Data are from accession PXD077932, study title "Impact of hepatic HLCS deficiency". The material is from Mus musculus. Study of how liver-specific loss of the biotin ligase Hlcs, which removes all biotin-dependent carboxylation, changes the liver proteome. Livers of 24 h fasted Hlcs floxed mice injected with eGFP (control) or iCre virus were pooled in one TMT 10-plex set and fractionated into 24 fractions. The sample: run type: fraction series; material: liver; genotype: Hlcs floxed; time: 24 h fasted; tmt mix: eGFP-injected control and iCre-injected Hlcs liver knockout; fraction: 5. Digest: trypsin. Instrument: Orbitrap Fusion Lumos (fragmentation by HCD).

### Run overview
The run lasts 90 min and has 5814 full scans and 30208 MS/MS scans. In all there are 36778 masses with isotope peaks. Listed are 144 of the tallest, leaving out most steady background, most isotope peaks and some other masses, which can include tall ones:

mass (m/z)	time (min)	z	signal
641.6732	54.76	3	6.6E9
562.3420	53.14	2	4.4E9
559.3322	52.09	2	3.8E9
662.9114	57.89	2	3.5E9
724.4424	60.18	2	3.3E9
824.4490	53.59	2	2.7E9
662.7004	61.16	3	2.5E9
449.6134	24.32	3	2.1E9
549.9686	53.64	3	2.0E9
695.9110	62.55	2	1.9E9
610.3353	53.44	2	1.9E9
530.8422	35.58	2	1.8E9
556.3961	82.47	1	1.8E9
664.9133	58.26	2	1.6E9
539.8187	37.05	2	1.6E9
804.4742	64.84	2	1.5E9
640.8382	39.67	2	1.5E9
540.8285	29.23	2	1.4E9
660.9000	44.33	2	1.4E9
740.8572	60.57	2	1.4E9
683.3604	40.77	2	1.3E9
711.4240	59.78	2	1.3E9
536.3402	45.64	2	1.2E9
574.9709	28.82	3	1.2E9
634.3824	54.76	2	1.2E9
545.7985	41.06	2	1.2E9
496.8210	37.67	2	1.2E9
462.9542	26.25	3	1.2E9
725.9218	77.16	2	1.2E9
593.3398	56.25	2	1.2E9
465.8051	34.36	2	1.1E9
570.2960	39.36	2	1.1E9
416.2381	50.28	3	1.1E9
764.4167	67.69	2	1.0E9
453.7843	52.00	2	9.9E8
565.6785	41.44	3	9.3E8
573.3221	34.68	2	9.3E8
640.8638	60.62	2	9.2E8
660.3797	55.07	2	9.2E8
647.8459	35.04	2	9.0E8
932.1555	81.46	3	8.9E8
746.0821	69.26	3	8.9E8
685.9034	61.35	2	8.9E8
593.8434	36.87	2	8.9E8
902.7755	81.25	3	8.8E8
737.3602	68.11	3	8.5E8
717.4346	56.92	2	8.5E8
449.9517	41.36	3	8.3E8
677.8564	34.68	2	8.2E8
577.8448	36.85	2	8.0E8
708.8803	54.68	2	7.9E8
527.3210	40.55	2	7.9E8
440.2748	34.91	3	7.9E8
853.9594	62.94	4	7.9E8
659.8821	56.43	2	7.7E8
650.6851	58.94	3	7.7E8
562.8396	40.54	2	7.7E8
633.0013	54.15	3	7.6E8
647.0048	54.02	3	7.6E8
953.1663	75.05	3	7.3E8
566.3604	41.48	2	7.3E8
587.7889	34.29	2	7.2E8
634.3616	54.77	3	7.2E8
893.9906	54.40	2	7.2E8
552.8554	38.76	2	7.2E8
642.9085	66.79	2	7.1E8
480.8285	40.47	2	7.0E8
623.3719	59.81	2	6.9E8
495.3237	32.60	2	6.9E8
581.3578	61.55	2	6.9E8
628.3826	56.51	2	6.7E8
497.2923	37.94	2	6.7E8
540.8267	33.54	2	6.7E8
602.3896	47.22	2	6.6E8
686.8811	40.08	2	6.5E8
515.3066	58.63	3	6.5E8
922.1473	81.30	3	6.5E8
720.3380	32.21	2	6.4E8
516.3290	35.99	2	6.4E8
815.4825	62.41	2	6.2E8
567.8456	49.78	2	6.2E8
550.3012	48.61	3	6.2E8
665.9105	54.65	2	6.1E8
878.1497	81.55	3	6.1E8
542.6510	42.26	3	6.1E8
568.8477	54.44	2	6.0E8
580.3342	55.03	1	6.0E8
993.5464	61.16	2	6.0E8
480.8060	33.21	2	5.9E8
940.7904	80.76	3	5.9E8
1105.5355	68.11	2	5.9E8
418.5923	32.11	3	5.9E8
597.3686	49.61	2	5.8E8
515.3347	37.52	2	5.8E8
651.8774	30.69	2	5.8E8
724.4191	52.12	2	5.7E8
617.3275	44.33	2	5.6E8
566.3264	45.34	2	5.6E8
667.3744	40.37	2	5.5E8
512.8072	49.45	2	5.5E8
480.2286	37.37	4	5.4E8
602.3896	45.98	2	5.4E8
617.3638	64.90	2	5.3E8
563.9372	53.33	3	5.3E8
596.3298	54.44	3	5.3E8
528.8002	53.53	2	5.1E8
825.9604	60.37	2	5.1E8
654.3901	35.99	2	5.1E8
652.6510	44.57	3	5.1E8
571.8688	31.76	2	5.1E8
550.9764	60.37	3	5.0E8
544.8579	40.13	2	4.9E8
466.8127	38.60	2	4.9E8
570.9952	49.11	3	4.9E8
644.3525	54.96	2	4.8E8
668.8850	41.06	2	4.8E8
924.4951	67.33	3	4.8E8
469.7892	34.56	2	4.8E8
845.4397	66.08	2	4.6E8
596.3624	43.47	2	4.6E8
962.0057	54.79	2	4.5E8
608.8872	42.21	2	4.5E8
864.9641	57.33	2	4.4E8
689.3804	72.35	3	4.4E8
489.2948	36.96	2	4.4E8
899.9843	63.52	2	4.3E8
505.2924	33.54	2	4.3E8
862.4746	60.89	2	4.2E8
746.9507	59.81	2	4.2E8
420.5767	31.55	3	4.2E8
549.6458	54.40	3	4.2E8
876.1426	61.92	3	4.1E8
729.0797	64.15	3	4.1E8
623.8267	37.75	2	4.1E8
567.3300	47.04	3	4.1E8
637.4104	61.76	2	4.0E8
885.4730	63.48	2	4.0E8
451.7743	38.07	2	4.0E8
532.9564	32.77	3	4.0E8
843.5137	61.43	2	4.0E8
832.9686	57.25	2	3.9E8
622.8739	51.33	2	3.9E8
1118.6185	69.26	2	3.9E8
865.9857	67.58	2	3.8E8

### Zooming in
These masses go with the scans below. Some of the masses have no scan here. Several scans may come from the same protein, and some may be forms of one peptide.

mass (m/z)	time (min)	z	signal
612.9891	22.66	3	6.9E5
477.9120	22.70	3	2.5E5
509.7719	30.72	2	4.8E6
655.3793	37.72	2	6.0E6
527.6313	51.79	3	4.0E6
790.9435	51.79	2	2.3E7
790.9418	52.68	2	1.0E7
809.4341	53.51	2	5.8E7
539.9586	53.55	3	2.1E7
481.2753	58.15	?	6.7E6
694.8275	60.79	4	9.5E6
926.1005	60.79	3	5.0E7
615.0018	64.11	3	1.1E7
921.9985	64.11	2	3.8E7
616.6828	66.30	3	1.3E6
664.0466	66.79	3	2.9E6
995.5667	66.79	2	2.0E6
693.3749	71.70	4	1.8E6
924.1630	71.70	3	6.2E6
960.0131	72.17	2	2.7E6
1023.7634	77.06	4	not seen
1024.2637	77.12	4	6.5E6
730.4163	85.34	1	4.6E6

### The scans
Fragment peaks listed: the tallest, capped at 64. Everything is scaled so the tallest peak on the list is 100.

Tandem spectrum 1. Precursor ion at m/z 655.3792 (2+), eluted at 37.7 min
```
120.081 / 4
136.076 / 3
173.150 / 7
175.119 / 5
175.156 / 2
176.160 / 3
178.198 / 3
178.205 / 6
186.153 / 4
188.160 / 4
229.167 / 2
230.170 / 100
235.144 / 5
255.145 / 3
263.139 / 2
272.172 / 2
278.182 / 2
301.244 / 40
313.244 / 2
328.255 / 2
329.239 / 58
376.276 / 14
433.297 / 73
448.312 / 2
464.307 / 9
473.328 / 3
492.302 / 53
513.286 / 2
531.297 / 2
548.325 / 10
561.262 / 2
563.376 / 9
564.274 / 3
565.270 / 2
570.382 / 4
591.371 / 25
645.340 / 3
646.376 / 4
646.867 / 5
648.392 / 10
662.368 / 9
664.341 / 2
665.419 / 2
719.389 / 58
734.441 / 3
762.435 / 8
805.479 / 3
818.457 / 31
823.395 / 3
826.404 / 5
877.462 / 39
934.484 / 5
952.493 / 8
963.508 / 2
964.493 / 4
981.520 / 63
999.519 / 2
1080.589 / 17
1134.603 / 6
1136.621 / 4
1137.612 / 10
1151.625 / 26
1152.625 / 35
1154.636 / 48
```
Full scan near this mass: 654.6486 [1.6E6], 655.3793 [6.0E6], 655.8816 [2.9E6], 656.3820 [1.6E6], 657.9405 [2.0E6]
Candidates, best first:
1. [TMT6plex]-VYVGNDGK[TMT6plex]: confident
Fragment ions:
376.276	y1
433.297	y2
548.325	y3
662.368	y4
719.389	y5
818.457	y6
981.520	y7
329.239	b1
492.302	b2
591.371	b3
648.392	b4
762.435	b5
877.462	b6
934.484	b7
531.297	y3-NH3
645.340	y4-NH3
963.508	y7-H2O
964.493	y7-NH3
301.244	a1
464.307	a2
563.376	a3
734.441	a5
646.376	parent-H2O++
646.867	parent-NH3++
235.144	int. YV-CO
263.139	int. YV
136.076	Y immonium
230.170	intact tag

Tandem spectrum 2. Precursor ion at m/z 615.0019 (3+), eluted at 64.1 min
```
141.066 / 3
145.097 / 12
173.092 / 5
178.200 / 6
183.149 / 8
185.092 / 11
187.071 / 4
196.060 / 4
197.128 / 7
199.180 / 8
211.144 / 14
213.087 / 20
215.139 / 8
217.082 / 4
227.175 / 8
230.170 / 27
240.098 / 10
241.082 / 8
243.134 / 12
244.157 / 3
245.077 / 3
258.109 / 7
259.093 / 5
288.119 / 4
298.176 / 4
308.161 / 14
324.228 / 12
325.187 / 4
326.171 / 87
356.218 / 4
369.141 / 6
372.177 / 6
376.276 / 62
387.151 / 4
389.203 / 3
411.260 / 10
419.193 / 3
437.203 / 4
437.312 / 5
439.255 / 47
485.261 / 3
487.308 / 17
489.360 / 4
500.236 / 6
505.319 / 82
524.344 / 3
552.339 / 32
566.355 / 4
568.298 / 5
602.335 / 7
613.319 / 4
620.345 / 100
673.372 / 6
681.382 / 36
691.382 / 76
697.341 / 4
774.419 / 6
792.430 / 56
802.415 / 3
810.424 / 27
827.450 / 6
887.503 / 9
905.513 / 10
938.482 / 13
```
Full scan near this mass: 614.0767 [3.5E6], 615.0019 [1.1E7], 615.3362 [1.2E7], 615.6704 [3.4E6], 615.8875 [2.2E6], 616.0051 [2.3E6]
Candidates, best first:
1. DPLILEEQLTADEK[TMT6plex]: confident
Fragment ions:
376.276	y1
505.319	y2
620.345	y3
691.382	y4
792.430	y5
905.513	y6
213.087	b2
326.171	b3
439.255	b4
552.339	b5
681.382	b6
810.424	b7
938.482	b8
487.308	y2-H2O
244.157	y2-H2O++
602.335	y3-H2O
673.372	y4-H2O
774.419	y5-H2O
887.503	y6-H2O
308.161	b3-H2O
185.092	a2
298.176	a3
411.260	a4
524.344	a5
145.097	int. TA-CO
173.092	int. TA
183.149	int. PL-CO
187.071	int. AD
197.128	int. LT-H2O
199.180	int. LI-CO
211.144	int. PL
215.139	int. LT
217.082	int. DE-CO
227.175	int. LI
240.098	int. EQ-H2O
241.082	int. EE-H2O
243.134	int. LE
245.077	int. DE
258.109	int. EQ
259.093	int. EE
288.119	int. TAD
324.228	int. PLI
356.218	int. ILE
369.141	int. EEQ-H2O
372.177	int. LEE
387.151	int. EEQ
437.312	int. PLIL
485.261	int. ILEE
500.236	int. LEEQ
566.355	int. PLILE
230.170	intact tag

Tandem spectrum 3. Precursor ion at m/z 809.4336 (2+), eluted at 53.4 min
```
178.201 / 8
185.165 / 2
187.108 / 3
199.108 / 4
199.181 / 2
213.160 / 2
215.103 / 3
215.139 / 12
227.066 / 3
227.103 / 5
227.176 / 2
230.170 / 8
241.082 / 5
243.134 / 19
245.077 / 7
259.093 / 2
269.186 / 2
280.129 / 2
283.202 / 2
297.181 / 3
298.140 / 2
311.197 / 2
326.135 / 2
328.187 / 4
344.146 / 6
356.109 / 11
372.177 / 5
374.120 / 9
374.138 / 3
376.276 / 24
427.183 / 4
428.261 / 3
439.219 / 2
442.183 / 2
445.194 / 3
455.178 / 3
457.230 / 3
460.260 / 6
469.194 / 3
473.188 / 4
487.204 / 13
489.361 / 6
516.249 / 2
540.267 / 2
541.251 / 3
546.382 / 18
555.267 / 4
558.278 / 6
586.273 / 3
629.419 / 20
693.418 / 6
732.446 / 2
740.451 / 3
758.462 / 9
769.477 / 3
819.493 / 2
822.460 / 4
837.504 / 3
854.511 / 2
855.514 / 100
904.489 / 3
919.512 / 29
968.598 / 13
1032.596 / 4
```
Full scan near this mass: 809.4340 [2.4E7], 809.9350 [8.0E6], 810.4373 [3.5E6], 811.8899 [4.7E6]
Candidates, best first:
1. LEEDVLPEM[Oxidation]GIK[TMT6plex]: confident
Fragment ions:
376.276	y1
489.361	y2
546.382	y3
693.418	y4
822.460	y5
919.512	y6
460.260	y6++
1032.596	y7
243.134	b2
372.177	b3
487.204	b4
586.273	b5
629.419	y4-CH4SO
758.462	y5-CH4SO
855.514	y6-CH4SO
428.261	y6-CH4SO++
968.598	y7-CH4SO
469.194	b4-H2O
215.139	a2
558.278	a5
326.135	int. EDV-H2O
328.187	int. DVL
344.146	int. EDV
356.109	int. EED-H2O
374.120	int. EED
374.138	int. PEM[Oxidation]
457.230	int. EDVL
473.188	int. EEDV
230.170	intact tag

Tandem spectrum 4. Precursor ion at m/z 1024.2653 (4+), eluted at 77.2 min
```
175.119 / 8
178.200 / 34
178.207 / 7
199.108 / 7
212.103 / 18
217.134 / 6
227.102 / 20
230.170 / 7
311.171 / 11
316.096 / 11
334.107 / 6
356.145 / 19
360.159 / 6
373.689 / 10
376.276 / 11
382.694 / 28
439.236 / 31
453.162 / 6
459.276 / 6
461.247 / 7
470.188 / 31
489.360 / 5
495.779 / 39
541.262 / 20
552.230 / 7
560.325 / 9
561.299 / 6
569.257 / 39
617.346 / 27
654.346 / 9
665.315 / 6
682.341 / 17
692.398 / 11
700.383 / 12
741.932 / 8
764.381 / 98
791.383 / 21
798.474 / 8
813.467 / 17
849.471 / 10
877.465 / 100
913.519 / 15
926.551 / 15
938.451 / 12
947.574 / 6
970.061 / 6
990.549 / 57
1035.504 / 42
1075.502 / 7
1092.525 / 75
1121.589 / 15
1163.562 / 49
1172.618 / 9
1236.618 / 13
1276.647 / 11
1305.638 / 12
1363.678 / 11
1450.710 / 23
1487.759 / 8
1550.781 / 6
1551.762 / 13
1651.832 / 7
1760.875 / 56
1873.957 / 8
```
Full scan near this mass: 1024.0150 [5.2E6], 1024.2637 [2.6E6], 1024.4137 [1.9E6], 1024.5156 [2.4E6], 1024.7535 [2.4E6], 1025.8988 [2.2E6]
Candidates, best first:
1. [TMT6plex]-ASATGM[Oxidation]IIMDSVEVPEENVLPNVSSLAGPFGC[Carbamidomethyl]LNTAR picked at isotope +2: confident
Fragment ions:
175.119	y1
461.247	y4
791.383	y7
938.451	y8
1035.504	y9
1092.525	y10
1163.562	y11
1276.647	y12
1363.678	y13
682.341	y13++
1450.710	y14
1760.875	y17
1873.957	y18
459.276	b3
560.325	b4
617.346	b5
764.381	b6
877.465	b7
990.549	b8
1121.589	b9
1236.618	b10
1551.762	b13
1075.502	y10-NH3
700.383	b6-CH4SO
813.467	b7-CH4SO
926.551	b8-CH4SO
1172.618	b10-CH4SO
1305.638	b11-H2O
1487.759	b13-CH4SO
849.471	a7
199.108	int. PE-CO
212.103	int. PN
227.102	int. PE
311.171	int. PNV
316.096	int. MDS-H2O
334.107	int. MDS
356.145	int. PEE
360.159	int. IMD
470.188	int. PEEN
569.257	int. PEENV
230.170	intact tag

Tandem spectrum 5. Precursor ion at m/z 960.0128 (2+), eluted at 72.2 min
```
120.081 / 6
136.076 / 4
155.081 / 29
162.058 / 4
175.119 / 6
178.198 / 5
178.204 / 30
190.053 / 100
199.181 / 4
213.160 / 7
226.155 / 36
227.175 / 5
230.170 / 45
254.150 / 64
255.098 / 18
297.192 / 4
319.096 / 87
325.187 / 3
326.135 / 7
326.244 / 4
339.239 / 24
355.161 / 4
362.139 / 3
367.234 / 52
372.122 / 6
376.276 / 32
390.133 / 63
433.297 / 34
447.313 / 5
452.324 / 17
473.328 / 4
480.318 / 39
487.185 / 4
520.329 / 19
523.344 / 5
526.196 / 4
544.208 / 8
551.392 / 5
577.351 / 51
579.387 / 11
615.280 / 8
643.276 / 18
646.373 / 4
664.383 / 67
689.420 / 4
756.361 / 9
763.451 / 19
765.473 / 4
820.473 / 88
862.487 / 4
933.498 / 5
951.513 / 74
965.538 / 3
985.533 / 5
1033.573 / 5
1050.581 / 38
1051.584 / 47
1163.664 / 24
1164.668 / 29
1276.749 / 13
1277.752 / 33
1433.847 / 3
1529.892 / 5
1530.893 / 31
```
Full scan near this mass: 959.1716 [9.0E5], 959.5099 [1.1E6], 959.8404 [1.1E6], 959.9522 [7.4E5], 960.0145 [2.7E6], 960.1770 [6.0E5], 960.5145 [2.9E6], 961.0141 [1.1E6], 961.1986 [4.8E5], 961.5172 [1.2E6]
Candidates, best first:
1. [Acetyl]-M[Oxidation]EAPGVLLVMGVSGSGK[TMT6plex]: confident
Fragment ions:
376.276	y1
433.297	y2
520.329	y3
577.351	y4
664.383	y5
763.451	y6
820.473	y7
951.513	y8
1050.581	y9
1163.664	y10
1276.749	y11
1529.892	y14
190.053	b1
319.096	b2
390.133	b3
487.185	b4
544.208	b5
643.276	b6
756.361	b7
646.373	y5-H2O
933.498	y8-H2O
255.098	b2-CH4SO
326.135	b3-CH4SO
372.122	b3-H2O
526.196	b5-H2O
162.058	a1
362.139	a3
615.280	a6
155.081	int. PG
199.181	int. LL-CO
213.160	int. VL
227.175	int. LL
254.150	int. PGV
325.187	int. APGV
326.244	int. VLL
355.161	int. EAPG
367.234	int. PGVL
480.318	int. PGVLL
579.387	int. PGVLLV
230.170	intact tag
1051.584	y9 iso1
1164.668	y10 iso1

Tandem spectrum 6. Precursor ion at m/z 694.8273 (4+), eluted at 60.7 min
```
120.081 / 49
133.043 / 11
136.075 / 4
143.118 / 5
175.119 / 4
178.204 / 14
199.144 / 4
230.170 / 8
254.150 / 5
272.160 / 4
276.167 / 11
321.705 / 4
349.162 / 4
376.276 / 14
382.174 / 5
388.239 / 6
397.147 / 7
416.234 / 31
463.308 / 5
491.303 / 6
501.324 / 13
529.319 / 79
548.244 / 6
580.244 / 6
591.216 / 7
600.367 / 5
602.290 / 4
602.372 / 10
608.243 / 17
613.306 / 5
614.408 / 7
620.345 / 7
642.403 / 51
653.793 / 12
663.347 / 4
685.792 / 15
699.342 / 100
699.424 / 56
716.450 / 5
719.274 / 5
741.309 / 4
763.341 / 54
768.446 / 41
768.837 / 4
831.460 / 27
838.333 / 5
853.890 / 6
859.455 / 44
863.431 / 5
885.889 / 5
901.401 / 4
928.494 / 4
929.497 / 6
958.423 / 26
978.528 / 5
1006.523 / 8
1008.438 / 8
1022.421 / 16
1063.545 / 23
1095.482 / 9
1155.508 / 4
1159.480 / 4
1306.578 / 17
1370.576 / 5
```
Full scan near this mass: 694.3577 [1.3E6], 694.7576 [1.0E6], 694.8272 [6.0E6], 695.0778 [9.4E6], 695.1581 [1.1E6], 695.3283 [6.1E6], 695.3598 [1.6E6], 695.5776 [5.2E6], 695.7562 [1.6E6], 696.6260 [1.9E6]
Candidates, best first:
1. [TMT6plex]-GELLGC[Carbamidomethyl]FGLTEPNHGSDPGGM[Oxidation]ETR: confident
Fragment ions:
175.119	y1
276.167	y2
763.341	y7
382.174	y7++
1022.421	y10
1159.480	y11
580.244	y11++
1370.576	y13
685.792	y13++
885.889	y17++
416.234	b2
529.319	b3
642.403	b4
699.424	b5
859.455	b6
1006.523	b7
1063.545	b8
602.290	y6-CH4SO
699.342	y7-CH4SO
901.401	y9-CH4SO
958.423	y10-CH4SO
1095.482	y11-CH4SO
548.244	y11-CH4SO++
1306.578	y13-CH4SO
653.793	y13-CH4SO++
741.309	y14-H2O++
853.890	y17-CH4SO++
388.239	a2
501.324	a3
614.408	a4
831.460	a6
978.528	a7
254.150	int. GLT-H2O
272.160	int. GLT
349.162	int. PNH
397.147	int. HGSD
608.243	int. PNHGSD
120.081	F immonium
133.043	C(cam) immonium
230.170	intact tag

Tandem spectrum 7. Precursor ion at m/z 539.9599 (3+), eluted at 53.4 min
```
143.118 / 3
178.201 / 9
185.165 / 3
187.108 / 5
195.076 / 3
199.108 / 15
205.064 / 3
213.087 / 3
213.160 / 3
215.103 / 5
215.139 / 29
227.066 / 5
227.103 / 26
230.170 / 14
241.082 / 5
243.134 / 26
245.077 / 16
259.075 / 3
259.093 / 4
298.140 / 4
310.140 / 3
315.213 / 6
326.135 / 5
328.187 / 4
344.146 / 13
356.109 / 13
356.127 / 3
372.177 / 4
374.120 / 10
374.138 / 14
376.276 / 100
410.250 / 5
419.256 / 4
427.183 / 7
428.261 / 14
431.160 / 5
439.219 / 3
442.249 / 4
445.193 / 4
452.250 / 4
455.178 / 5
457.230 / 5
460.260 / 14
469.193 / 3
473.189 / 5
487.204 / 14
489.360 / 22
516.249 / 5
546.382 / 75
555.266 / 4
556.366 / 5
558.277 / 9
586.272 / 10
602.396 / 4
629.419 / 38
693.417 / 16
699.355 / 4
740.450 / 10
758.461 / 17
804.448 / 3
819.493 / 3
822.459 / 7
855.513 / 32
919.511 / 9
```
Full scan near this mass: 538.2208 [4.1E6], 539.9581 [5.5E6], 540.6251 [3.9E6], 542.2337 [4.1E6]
The same neutral mass as scan 3, in a different charge state and at about the same time. Recurring here: scan 3's b5, y1, y2, y3, y4, y5, y6 and y6++.
Candidates, best first:
1. LEEDVLPEM[Oxidation]GIK[TMT6plex]: confident
Fragment ions:
376.276	y1
489.360	y2
546.382	y3
693.417	y4
822.459	y5
919.511	y6
460.260	y6++
243.134	b2
372.177	b3
487.204	b4
586.272	b5
699.355	b6
629.419	y4-CH4SO
758.461	y5-CH4SO
804.448	y5-H2O
855.513	y6-CH4SO
428.261	y6-CH4SO++
469.193	b4-H2O
215.139	a2
558.277	a5
185.165	int. VL-CO
187.108	int. DV-CO
199.108	int. PE-CO
205.064	int. M[Oxidation]G
213.160	int. VL
215.103	int. DV
227.066	int. ED-H2O
227.103	int. PE
241.082	int. EE-H2O
245.077	int. ED
259.093	int. EE
326.135	int. EDV-H2O
328.187	int. DVL
344.146	int. EDV
356.109	int. EED-H2O
356.127	int. PEM[Oxidation]-H2O
374.120	int. EED
374.138	int. PEM[Oxidation]
431.160	int. PEM[Oxidation]G
457.230	int. EDVL
473.189	int. EEDV
230.170	intact tag

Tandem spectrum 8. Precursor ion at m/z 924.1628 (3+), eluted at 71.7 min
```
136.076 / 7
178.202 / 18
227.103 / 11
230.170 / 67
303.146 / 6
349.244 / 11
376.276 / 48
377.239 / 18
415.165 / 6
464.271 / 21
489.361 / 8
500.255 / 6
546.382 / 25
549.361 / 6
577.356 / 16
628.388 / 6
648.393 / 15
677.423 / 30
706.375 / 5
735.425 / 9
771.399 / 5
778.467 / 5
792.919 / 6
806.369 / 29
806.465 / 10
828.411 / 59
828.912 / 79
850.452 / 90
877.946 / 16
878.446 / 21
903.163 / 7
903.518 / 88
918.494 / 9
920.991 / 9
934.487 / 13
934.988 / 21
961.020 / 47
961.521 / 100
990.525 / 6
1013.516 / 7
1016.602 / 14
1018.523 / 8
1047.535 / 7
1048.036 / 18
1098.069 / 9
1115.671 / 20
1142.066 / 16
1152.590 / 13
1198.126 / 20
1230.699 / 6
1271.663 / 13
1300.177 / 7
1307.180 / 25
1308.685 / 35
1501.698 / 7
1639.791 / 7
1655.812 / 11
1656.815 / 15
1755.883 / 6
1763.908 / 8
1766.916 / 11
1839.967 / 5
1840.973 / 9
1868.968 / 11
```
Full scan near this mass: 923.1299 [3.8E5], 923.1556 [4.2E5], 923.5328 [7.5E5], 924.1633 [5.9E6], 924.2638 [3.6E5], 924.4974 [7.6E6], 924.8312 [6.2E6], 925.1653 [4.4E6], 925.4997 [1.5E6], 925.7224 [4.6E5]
Compared with scan 7, the neutral mass is about 1152.61 Da heavier. Shared peaks include that scan's y1, y2 and y3.
Candidates, best first:
1. [TMT6plex]-FSIASDYRLEEDVLPEMGIK[TMT6plex]: confident
Fragment ions:
376.276	y1
489.361	y2
546.382	y3
677.423	y4
806.465	y5
903.518	y6
1016.602	y7
1115.671	y8
1230.699	y9
961.020	y14++
377.239	b1
464.271	b2
577.356	b3
648.393	b4
735.425	b5
850.452	b6
1013.516	b7
706.375	b10++
1655.812	b12
828.411	b12++
877.946	b13++
934.487	b14++
1047.535	b16++
792.919	y12-NH3++
1152.590	b8-NH3
349.244	a1
549.361	a3
918.494	parent-NH3+++
227.103	int. PE
415.165	int. PEMG
136.076	Y immonium
230.170	intact tag
828.912	b12++ iso1
878.446	b13++ iso1
934.988	b14++ iso1
961.521	y14++ iso1
1656.815	b12 iso1

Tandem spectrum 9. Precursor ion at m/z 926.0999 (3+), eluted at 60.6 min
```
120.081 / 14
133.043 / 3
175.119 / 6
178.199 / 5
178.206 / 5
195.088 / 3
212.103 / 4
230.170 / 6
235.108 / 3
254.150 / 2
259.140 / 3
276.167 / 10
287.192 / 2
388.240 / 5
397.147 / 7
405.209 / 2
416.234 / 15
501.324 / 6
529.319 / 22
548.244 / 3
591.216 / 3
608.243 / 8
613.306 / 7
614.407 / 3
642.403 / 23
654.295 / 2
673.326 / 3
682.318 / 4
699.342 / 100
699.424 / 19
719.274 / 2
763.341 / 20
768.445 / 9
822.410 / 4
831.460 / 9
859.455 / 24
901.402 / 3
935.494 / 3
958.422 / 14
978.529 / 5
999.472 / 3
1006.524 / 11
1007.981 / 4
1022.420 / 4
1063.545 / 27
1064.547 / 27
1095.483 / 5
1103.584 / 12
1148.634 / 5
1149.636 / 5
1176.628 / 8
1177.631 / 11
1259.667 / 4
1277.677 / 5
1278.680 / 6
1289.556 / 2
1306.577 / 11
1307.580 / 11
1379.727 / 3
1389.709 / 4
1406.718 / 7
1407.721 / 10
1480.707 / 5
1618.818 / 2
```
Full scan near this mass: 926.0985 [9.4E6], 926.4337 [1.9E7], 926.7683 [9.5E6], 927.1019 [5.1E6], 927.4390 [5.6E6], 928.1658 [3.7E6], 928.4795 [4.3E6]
Same neutral mass as scan 6, in a different charge state and at about the same time. The peaks in common include scan 6's b5, b6, b7, b8, y1, y2, y7 and y10.
Candidates, best first:
1. [TMT6plex]-GELLGC[Carbamidomethyl]FGLTEPNHGSDPGGM[Oxidation]ETR: confident
Fragment ions:
175.119	y1
276.167	y2
405.209	y3
763.341	y7
1022.420	y10
287.192	b1
416.234	b2
529.319	b3
642.403	b4
699.424	b5
859.455	b6
1006.524	b7
1063.545	b8
1176.628	b9
1277.677	b10
1406.718	b11
259.140	y2-NH3
699.342	y7-CH4SO
901.402	y9-CH4SO
958.422	y10-CH4SO
1095.483	y11-CH4SO
1306.577	y13-CH4SO
1259.667	b10-H2O
388.240	a2
501.324	a3
614.407	a4
831.460	a6
978.529	a7
1148.634	a9
195.088	int. HG
212.103	int. PN
397.147	int. HGSD
608.243	int. PNHGSD
120.081	F immonium
133.043	C(cam) immonium
230.170	intact tag
1064.547	b8 iso1
1149.636	a9 iso1
1177.631	b9 iso1
1278.680	b10 iso1
1307.580	y13-CH4SO iso1
1407.721	b11 iso1

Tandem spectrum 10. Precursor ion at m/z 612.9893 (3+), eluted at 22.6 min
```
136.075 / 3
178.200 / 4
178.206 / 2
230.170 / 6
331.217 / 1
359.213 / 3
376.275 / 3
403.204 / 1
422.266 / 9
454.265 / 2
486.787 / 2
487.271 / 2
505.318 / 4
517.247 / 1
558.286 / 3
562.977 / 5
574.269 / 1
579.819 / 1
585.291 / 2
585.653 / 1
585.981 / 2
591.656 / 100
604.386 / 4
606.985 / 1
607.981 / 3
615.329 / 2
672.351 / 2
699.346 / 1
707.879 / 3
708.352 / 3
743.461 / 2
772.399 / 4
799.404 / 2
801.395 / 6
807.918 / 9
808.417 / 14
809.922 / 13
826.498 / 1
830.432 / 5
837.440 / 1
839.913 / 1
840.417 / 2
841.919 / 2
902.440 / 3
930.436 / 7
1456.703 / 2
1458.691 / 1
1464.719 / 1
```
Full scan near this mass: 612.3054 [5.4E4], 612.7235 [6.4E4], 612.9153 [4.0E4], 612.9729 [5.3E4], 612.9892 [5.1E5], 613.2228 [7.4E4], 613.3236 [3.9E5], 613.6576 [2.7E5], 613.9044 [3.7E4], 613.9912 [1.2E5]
Candidates, best first:
1. [TMT6plex]-EQQGEEM[Oxidation]RVEK[TMT6plex]: confident
Fragment ions:
376.275	y1
505.318	y2
604.386	y3
454.265	y5++
359.213	b1
487.271	b2
615.329	b3
672.351	b4
801.395	b5
930.436	b6
743.461	y4-NH3
422.266	y5-CH4SO++
331.217	a1
902.440	a6
591.656	parent-CH4SO+++
606.985	parent-H2O+++
230.170	intact tag

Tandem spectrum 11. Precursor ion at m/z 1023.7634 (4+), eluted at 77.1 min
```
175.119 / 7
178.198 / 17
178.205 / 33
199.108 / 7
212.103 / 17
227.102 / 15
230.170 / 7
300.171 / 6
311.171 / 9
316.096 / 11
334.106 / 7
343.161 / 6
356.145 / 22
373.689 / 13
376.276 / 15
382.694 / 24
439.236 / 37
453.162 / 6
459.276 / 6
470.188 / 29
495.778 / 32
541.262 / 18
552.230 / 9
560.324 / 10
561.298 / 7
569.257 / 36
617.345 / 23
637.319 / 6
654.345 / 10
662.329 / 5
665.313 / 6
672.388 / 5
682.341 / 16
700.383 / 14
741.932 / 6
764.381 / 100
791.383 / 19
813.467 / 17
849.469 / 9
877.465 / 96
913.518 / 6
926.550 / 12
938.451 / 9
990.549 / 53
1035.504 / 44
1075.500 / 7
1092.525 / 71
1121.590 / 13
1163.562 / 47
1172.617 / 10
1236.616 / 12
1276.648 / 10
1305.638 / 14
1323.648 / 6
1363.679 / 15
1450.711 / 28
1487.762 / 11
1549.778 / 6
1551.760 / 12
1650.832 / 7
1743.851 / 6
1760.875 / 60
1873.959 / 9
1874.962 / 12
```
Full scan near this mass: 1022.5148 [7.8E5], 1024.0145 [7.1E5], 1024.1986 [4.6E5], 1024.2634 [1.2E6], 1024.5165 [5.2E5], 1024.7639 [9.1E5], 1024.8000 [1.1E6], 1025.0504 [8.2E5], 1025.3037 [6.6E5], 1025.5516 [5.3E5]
Candidates, best first:
1. [TMT6plex]-ASATGM[Oxidation]IIMDSVEVPEENVLPNVSSLAGPFGC[Carbamidomethyl]LNTAR: confident
Fragment ions:
175.119	y1
791.383	y7
938.451	y8
1035.504	y9
1092.525	y10
1163.562	y11
1276.648	y12
1363.679	y13
682.341	y13++
1450.711	y14
1549.778	y15
1760.875	y17
1873.959	y18
459.276	b3
560.324	b4
617.345	b5
764.381	b6
877.465	b7
990.549	b8
1121.590	b9
1236.616	b10
1323.648	b11
1551.760	b13
1650.832	b14
1075.500	y10-NH3
1743.851	y17-NH3
700.383	b6-CH4SO
813.467	b7-CH4SO
926.550	b8-CH4SO
1172.617	b10-CH4SO
1305.638	b11-H2O
1487.762	b13-CH4SO
849.469	a7
199.108	int. PE-CO
212.103	int. PN
227.102	int. PE
311.171	int. PNV
316.096	int. MDS-H2O
334.106	int. MDS
343.161	int. ENV
356.145	int. PEE
470.188	int. PEEN
569.257	int. PEENV
230.170	intact tag
1874.962	y18 iso1

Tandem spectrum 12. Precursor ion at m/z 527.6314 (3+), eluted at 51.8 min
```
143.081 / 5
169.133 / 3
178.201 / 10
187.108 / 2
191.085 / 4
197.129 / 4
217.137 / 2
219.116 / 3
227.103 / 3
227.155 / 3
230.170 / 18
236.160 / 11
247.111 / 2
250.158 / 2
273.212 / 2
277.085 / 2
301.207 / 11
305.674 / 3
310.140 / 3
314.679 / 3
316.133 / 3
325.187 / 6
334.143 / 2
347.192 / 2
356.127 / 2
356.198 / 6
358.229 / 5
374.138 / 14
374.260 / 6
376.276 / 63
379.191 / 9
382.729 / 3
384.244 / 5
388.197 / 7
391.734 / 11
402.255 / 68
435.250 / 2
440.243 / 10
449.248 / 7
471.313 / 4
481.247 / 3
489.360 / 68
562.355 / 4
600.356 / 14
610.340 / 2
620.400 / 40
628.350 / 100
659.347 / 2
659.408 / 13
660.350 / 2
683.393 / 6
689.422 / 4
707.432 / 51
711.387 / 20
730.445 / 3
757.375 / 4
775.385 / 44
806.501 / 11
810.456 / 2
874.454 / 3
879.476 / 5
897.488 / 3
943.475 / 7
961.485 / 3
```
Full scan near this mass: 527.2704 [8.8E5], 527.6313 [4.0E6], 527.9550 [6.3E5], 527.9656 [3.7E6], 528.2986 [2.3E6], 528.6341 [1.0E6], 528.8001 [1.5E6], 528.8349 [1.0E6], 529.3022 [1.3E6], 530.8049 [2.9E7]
Candidates, best first:
1. [TMT6plex]-ATPEM[Oxidation]VSMLK[TMT6plex]: confident
Fragment ions:
376.276	y1
489.360	y2
620.400	y3
707.432	y4
806.501	y5
301.207	b1
402.255	b2
628.350	b4
775.385	b5
874.454	b6
961.485	b7
689.422	y4-H2O
384.244	b2-H2O
610.340	b4-H2O
711.387	b5-CH4SO
757.375	b5-H2O
810.456	b6-CH4SO
897.488	b7-CH4SO
943.475	b7-H2O
273.212	a1
374.260	a2
471.313	a3
600.356	a4
187.108	int. VS
219.116	int. M[Oxidation]V-CO
227.103	int. PE
247.111	int. M[Oxidation]V
277.085	int. EM[Oxidation]
316.133	int. M[Oxidation]VS-H2O
334.143	int. M[Oxidation]VS
356.127	int. PEM[Oxidation]-H2O
374.138	int. PEM[Oxidation]
230.170	intact tag

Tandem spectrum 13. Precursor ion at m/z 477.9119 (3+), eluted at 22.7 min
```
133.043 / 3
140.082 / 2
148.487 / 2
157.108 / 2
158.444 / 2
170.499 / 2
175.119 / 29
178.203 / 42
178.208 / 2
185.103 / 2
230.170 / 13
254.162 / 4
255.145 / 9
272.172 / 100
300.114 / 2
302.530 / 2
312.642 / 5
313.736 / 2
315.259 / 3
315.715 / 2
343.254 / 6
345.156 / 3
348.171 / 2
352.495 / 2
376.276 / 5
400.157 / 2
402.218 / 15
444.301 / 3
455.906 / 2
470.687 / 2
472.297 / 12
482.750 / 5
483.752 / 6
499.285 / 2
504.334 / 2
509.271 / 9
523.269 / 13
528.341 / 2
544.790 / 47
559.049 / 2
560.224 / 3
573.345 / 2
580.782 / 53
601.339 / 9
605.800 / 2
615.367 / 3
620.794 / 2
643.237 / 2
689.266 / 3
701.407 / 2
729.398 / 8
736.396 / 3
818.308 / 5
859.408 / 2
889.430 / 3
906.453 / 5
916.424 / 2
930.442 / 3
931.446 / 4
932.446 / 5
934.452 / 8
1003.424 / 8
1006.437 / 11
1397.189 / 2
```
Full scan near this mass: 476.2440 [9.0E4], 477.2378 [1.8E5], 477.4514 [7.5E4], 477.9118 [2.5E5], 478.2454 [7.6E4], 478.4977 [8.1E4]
Candidates, best first:
1. [TMT6plex]-LEEQC[Carbamidomethyl]RDPR: confident
Fragment ions:
175.119	y1
272.172	y2
343.254	b1
472.297	b2
601.339	b3
729.398	b4
889.430	b5
523.269	b6++
580.782	b7++
157.108	y1-H2O
254.162	y2-H2O
255.145	y2-NH3
620.794	b8-NH3++
315.259	a1
444.301	a2
573.345	a3
701.407	a4
560.224	int. QC[Carbamidomethyl]RD
133.043	C(cam) immonium
230.170	intact tag

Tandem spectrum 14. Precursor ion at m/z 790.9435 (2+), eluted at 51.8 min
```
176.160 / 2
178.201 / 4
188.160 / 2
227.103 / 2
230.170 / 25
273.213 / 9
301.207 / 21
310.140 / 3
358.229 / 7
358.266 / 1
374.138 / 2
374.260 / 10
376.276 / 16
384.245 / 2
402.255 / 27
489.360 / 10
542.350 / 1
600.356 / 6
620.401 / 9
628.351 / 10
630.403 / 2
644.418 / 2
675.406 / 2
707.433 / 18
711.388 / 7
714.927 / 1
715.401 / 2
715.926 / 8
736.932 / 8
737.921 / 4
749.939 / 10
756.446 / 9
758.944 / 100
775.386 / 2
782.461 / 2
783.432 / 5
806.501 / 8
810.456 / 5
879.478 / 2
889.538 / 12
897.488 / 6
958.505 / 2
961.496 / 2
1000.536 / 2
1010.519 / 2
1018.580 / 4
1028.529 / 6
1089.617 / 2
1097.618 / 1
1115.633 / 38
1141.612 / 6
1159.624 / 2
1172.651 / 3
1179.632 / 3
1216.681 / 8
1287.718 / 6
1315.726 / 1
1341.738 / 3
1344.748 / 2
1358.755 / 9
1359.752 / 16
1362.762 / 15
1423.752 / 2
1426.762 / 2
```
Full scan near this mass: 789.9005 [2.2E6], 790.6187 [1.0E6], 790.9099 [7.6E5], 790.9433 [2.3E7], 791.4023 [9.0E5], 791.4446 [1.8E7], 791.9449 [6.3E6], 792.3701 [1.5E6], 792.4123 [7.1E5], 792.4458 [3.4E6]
The same neutral mass as scan 12, in a different charge state and at about the same time. Shared peaks include that scan's b4, b5, b7, y1, y2, y3, y4 and y5.
Candidates, best first:
1. [TMT6plex]-ATPEM[Oxidation]VSMLK[TMT6plex]: confident
Fragment ions:
376.276	y1
489.360	y2
620.401	y3
707.433	y4
806.501	y5
1179.632	y8
301.207	b1
402.255	b2
628.351	b4
775.386	b5
961.496	b7
358.266	y1-H2O
889.538	y6-CH4SO
1018.580	y7-CH4SO
1115.633	y8-CH4SO
1216.681	y9-CH4SO
384.245	b2-H2O
711.388	b5-CH4SO
810.456	b6-CH4SO
897.488	b7-CH4SO
1028.529	b8-CH4SO
1141.612	b9-CH4SO
273.213	a1
374.260	a2
600.356	a4
758.944	parent-CH4SO++
374.138	int. PEM[Oxidation]
230.170	intact tag

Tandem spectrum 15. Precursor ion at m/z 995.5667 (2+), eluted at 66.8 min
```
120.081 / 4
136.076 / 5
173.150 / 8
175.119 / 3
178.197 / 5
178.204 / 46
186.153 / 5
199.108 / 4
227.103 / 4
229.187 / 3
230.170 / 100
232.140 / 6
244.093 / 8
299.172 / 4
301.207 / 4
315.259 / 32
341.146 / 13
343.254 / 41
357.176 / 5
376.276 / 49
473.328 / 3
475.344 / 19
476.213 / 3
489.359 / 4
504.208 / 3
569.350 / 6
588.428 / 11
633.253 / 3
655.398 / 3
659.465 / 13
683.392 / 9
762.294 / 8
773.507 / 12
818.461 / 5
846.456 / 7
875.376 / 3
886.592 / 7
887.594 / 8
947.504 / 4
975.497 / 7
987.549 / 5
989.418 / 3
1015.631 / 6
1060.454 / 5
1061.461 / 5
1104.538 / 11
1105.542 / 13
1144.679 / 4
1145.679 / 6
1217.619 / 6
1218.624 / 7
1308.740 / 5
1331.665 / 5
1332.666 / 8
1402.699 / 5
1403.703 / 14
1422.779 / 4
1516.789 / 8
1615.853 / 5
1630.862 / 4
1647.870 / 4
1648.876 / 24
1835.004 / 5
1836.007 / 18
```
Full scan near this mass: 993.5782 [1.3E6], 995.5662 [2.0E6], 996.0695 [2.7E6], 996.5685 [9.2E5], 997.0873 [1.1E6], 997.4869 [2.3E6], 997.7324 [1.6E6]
Candidates, best first:
1. [TMT6plex]-LPENYEELNALVK[TMT6plex]: confident
Fragment ions:
376.276	y1
475.344	y2
588.428	y3
659.465	y4
773.507	y5
886.592	y6
1015.631	y7
1144.679	y8
1647.870	y12
343.254	b1
569.350	b3
683.392	b4
846.456	b5
975.497	b6
1104.538	b7
1217.619	b8
1331.665	b9
1402.699	b10
1630.862	y12-NH3
315.259	a1
655.398	a4
818.461	a5
947.504	a6
299.172	int. LNA
341.146	int. PEN
357.176	int. ELN
504.208	int. PENY
633.253	int. PENYE
762.294	int. PENYEE
136.076	Y immonium
230.170	intact tag
887.594	y6 iso1
1105.542	b7 iso1
1218.624	b8 iso1
1332.666	b9 iso1

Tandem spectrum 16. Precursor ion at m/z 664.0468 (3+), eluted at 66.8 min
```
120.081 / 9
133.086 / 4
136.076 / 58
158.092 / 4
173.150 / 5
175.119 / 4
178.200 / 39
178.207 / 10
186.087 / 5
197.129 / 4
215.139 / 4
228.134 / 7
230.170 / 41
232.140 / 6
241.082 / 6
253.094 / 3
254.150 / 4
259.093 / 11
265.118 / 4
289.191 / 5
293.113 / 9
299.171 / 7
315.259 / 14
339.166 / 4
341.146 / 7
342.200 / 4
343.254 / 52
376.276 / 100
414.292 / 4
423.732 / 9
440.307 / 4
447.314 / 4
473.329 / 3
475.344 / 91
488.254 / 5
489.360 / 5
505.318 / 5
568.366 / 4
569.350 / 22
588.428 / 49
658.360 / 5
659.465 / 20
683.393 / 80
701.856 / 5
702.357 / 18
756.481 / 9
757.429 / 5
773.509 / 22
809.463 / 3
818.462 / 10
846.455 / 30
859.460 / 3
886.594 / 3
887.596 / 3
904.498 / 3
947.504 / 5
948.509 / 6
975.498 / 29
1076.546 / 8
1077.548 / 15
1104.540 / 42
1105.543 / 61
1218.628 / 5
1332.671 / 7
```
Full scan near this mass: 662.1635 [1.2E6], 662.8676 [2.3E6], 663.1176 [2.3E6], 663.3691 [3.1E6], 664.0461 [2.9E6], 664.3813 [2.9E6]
The same neutral mass as scan 15, at another charge and at about the same time. The peaks in common include that scan's b6, b7, y1, y2, y3, y4, y5 and y6.
Candidates, best first:
1. [TMT6plex]-LPENYEELNALVK[TMT6plex]: confident
Fragment ions:
376.276	y1
475.344	y2
588.428	y3
659.465	y4
773.509	y5
886.594	y6
343.254	b1
440.307	b2
569.350	b3
683.393	b4
846.455	b5
975.498	b6
1104.540	b7
756.481	y5-NH3
315.259	a1
818.462	a5
947.504	a6
1076.546	a7
158.092	int. NA-CO
186.087	int. NA
228.134	int. LN
241.082	int. EE-H2O
259.093	int. EE
265.118	int. YE-CO
293.113	int. YE
299.171	int. LNA
341.146	int. PEN
136.076	Y immonium
230.170	intact tag
887.596	y6 iso1
948.509	a6 iso1

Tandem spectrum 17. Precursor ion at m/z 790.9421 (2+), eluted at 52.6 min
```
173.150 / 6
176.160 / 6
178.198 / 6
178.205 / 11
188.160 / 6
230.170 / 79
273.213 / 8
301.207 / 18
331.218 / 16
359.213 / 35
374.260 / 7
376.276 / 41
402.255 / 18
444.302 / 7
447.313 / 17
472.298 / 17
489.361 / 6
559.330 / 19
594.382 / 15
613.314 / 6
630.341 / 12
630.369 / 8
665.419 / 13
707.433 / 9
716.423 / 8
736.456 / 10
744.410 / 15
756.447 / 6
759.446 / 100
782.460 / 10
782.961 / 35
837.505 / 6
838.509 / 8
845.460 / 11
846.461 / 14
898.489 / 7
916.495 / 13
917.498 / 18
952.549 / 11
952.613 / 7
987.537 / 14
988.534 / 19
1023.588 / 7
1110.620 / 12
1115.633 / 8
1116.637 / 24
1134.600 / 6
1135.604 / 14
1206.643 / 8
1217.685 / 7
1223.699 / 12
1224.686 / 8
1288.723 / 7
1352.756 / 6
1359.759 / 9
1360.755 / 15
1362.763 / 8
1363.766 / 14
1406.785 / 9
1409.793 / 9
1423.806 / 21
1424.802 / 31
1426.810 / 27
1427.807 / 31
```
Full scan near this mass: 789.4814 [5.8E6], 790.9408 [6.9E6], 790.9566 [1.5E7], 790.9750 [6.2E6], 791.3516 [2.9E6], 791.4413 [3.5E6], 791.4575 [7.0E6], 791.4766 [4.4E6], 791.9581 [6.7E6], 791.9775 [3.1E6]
The same neutral mass as scan 12, at another charge. Recurring here: scan 12's b1, b2, y1, y2 and y4.
Candidates, best first:
1. [TMT6plex]-ATPEM[Oxidation]VSMLK[TMT6plex]: probable
Fragment ions:
376.276	y1
489.361	y2
707.433	y4
301.207	b1
402.255	b2
1115.633	y8-CH4SO
273.213	a1
374.260	a2
230.170	intact tag
Probable second peptide in the scan: [TMT6plex]-ELSANTAAFAK[TMT6plex] [z=2] - y2 447.313, b2 472.298, b3 559.330, y3 594.382, b4 630.369, y4 665.419, y5 736.456, b5 744.410, y6 837.505, b6 845.460, b7 916.495, b8 987.537, b9 1134.600

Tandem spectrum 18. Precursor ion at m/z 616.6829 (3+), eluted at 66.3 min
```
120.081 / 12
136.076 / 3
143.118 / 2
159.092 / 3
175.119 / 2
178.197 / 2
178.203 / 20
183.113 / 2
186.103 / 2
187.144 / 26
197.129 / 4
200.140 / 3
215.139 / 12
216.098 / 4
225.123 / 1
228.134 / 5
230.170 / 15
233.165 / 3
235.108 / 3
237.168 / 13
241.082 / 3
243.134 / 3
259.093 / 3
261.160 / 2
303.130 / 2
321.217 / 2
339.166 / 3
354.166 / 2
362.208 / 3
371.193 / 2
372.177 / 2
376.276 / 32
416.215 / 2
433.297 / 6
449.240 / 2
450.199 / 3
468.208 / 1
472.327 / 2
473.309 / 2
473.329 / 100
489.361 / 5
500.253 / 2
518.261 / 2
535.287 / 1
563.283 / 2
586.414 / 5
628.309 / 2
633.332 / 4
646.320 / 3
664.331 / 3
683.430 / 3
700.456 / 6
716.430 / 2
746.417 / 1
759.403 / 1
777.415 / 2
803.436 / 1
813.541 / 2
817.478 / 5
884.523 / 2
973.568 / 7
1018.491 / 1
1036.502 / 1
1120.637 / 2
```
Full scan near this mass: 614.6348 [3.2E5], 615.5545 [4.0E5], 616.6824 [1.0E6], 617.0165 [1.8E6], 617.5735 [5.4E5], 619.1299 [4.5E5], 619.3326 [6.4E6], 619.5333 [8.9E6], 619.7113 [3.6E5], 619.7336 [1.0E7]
Candidates, best first:
1. TLFSSQIEELNLPK[TMT6plex]: confident
Fragment ions:
376.276	y1
473.329	y2
237.168	y2++
586.414	y3
700.456	y4
813.541	y5
215.139	b2
362.208	b3
449.240	b4
664.331	b6
777.415	b7
683.430	y4-NH3
197.129	b2-H2O
518.261	b5-H2O
646.320	b6-H2O
759.403	b7-H2O
187.144	a2
200.140	int. LN-CO
216.098	int. SQ
225.123	int. IE-H2O
228.134	int. LN
233.165	int. LF-CO
235.108	int. FS
241.082	int. EE-H2O
243.134	int. IE
259.093	int. EE
261.160	int. LF
303.130	int. SSQ
354.166	int. IEE-H2O
371.193	int. QIE
372.177	int. IEE
416.215	int. SSQI
450.199	int. FSSQ
120.081	F immonium
230.170	intact tag

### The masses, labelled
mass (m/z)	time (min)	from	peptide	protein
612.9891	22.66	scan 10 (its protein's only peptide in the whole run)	[TMT6plex]-EQQGEEM[Oxidation]RVEK[TMT6plex]	Helb (rests on one peptide)
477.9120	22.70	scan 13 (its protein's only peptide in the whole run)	[TMT6plex]-LEEQC[Carbamidomethyl]RDPR	Cblc (rests on one peptide)
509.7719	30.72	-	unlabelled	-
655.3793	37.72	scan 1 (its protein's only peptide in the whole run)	[TMT6plex]-VYVGNDGK[TMT6plex]	Amy1 (rests on one peptide)
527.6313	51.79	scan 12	[TMT6plex]-ATPEM[Oxidation]VSMLK[TMT6plex]	Gcdh
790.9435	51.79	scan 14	[TMT6plex]-ATPEM[Oxidation]VSMLK[TMT6plex]	Gcdh
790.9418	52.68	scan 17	[TMT6plex]-ATPEM[Oxidation]VSMLK[TMT6plex]	Gcdh
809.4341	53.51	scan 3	LEEDVLPEM[Oxidation]GIK[TMT6plex]	Serpina3k
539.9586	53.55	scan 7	LEEDVLPEM[Oxidation]GIK[TMT6plex]	Serpina3k
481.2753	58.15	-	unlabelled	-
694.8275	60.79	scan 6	[TMT6plex]-GELLGC[Carbamidomethyl]FGLTEPNHGSDPGGM[Oxidation]ETR	Gcdh
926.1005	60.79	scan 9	[TMT6plex]-GELLGC[Carbamidomethyl]FGLTEPNHGSDPGGM[Oxidation]ETR	Gcdh
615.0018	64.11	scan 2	DPLILEEQLTADEK[TMT6plex]	Gcdh
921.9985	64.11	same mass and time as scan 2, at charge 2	DPLILEEQLTADEK[TMT6plex]	Gcdh
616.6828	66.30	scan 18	TLFSSQIEELNLPK[TMT6plex]	Serpina3k
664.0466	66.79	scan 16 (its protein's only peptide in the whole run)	[TMT6plex]-LPENYEELNALVK[TMT6plex]	Cpb1 (rests on one peptide)
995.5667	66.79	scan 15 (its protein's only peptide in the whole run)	[TMT6plex]-LPENYEELNALVK[TMT6plex]	Cpb1 (rests on one peptide)
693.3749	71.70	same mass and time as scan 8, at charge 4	[TMT6plex]-FSIASDYRLEEDVLPEMGIK[TMT6plex]	Serpina3k
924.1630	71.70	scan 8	[TMT6plex]-FSIASDYRLEEDVLPEMGIK[TMT6plex]	Serpina3k
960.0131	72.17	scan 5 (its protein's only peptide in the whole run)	[Acetyl]-M[Oxidation]EAPGVLLVMGVSGSGK[TMT6plex]	Idnk (rests on one peptide)
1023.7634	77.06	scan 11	[TMT6plex]-ASATGM[Oxidation]IIMDSVEVPEENVLPNVSSLAGPFGC[Carbamidomethyl]LNTAR	Gcdh
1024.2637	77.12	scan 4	[TMT6plex]-ASATGM[Oxidation]IIMDSVEVPEENVLPNVSSLAGPFGC[Carbamidomethyl]LNTAR picked at isotope +2	Gcdh
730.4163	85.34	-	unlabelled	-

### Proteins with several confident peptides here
- Scans 2, 4, 6, 9, 11, 12, 14 and 17: 4 peptides of Glutaryl-CoA dehydrogenase, mitochondrial (Gcdh, Q60759). These scans cover residues 52-65, 171-194, 258-294 and 362-371 of its 438 residues.
- Scans 3, 7, 8 and 18: 3 peptides of Serine (or cysteine) peptidase inhibitor, clade A, member 3K (Serpina3k, A0A0R4J0I1). These scans cover residues 301-334 of its 418 residues.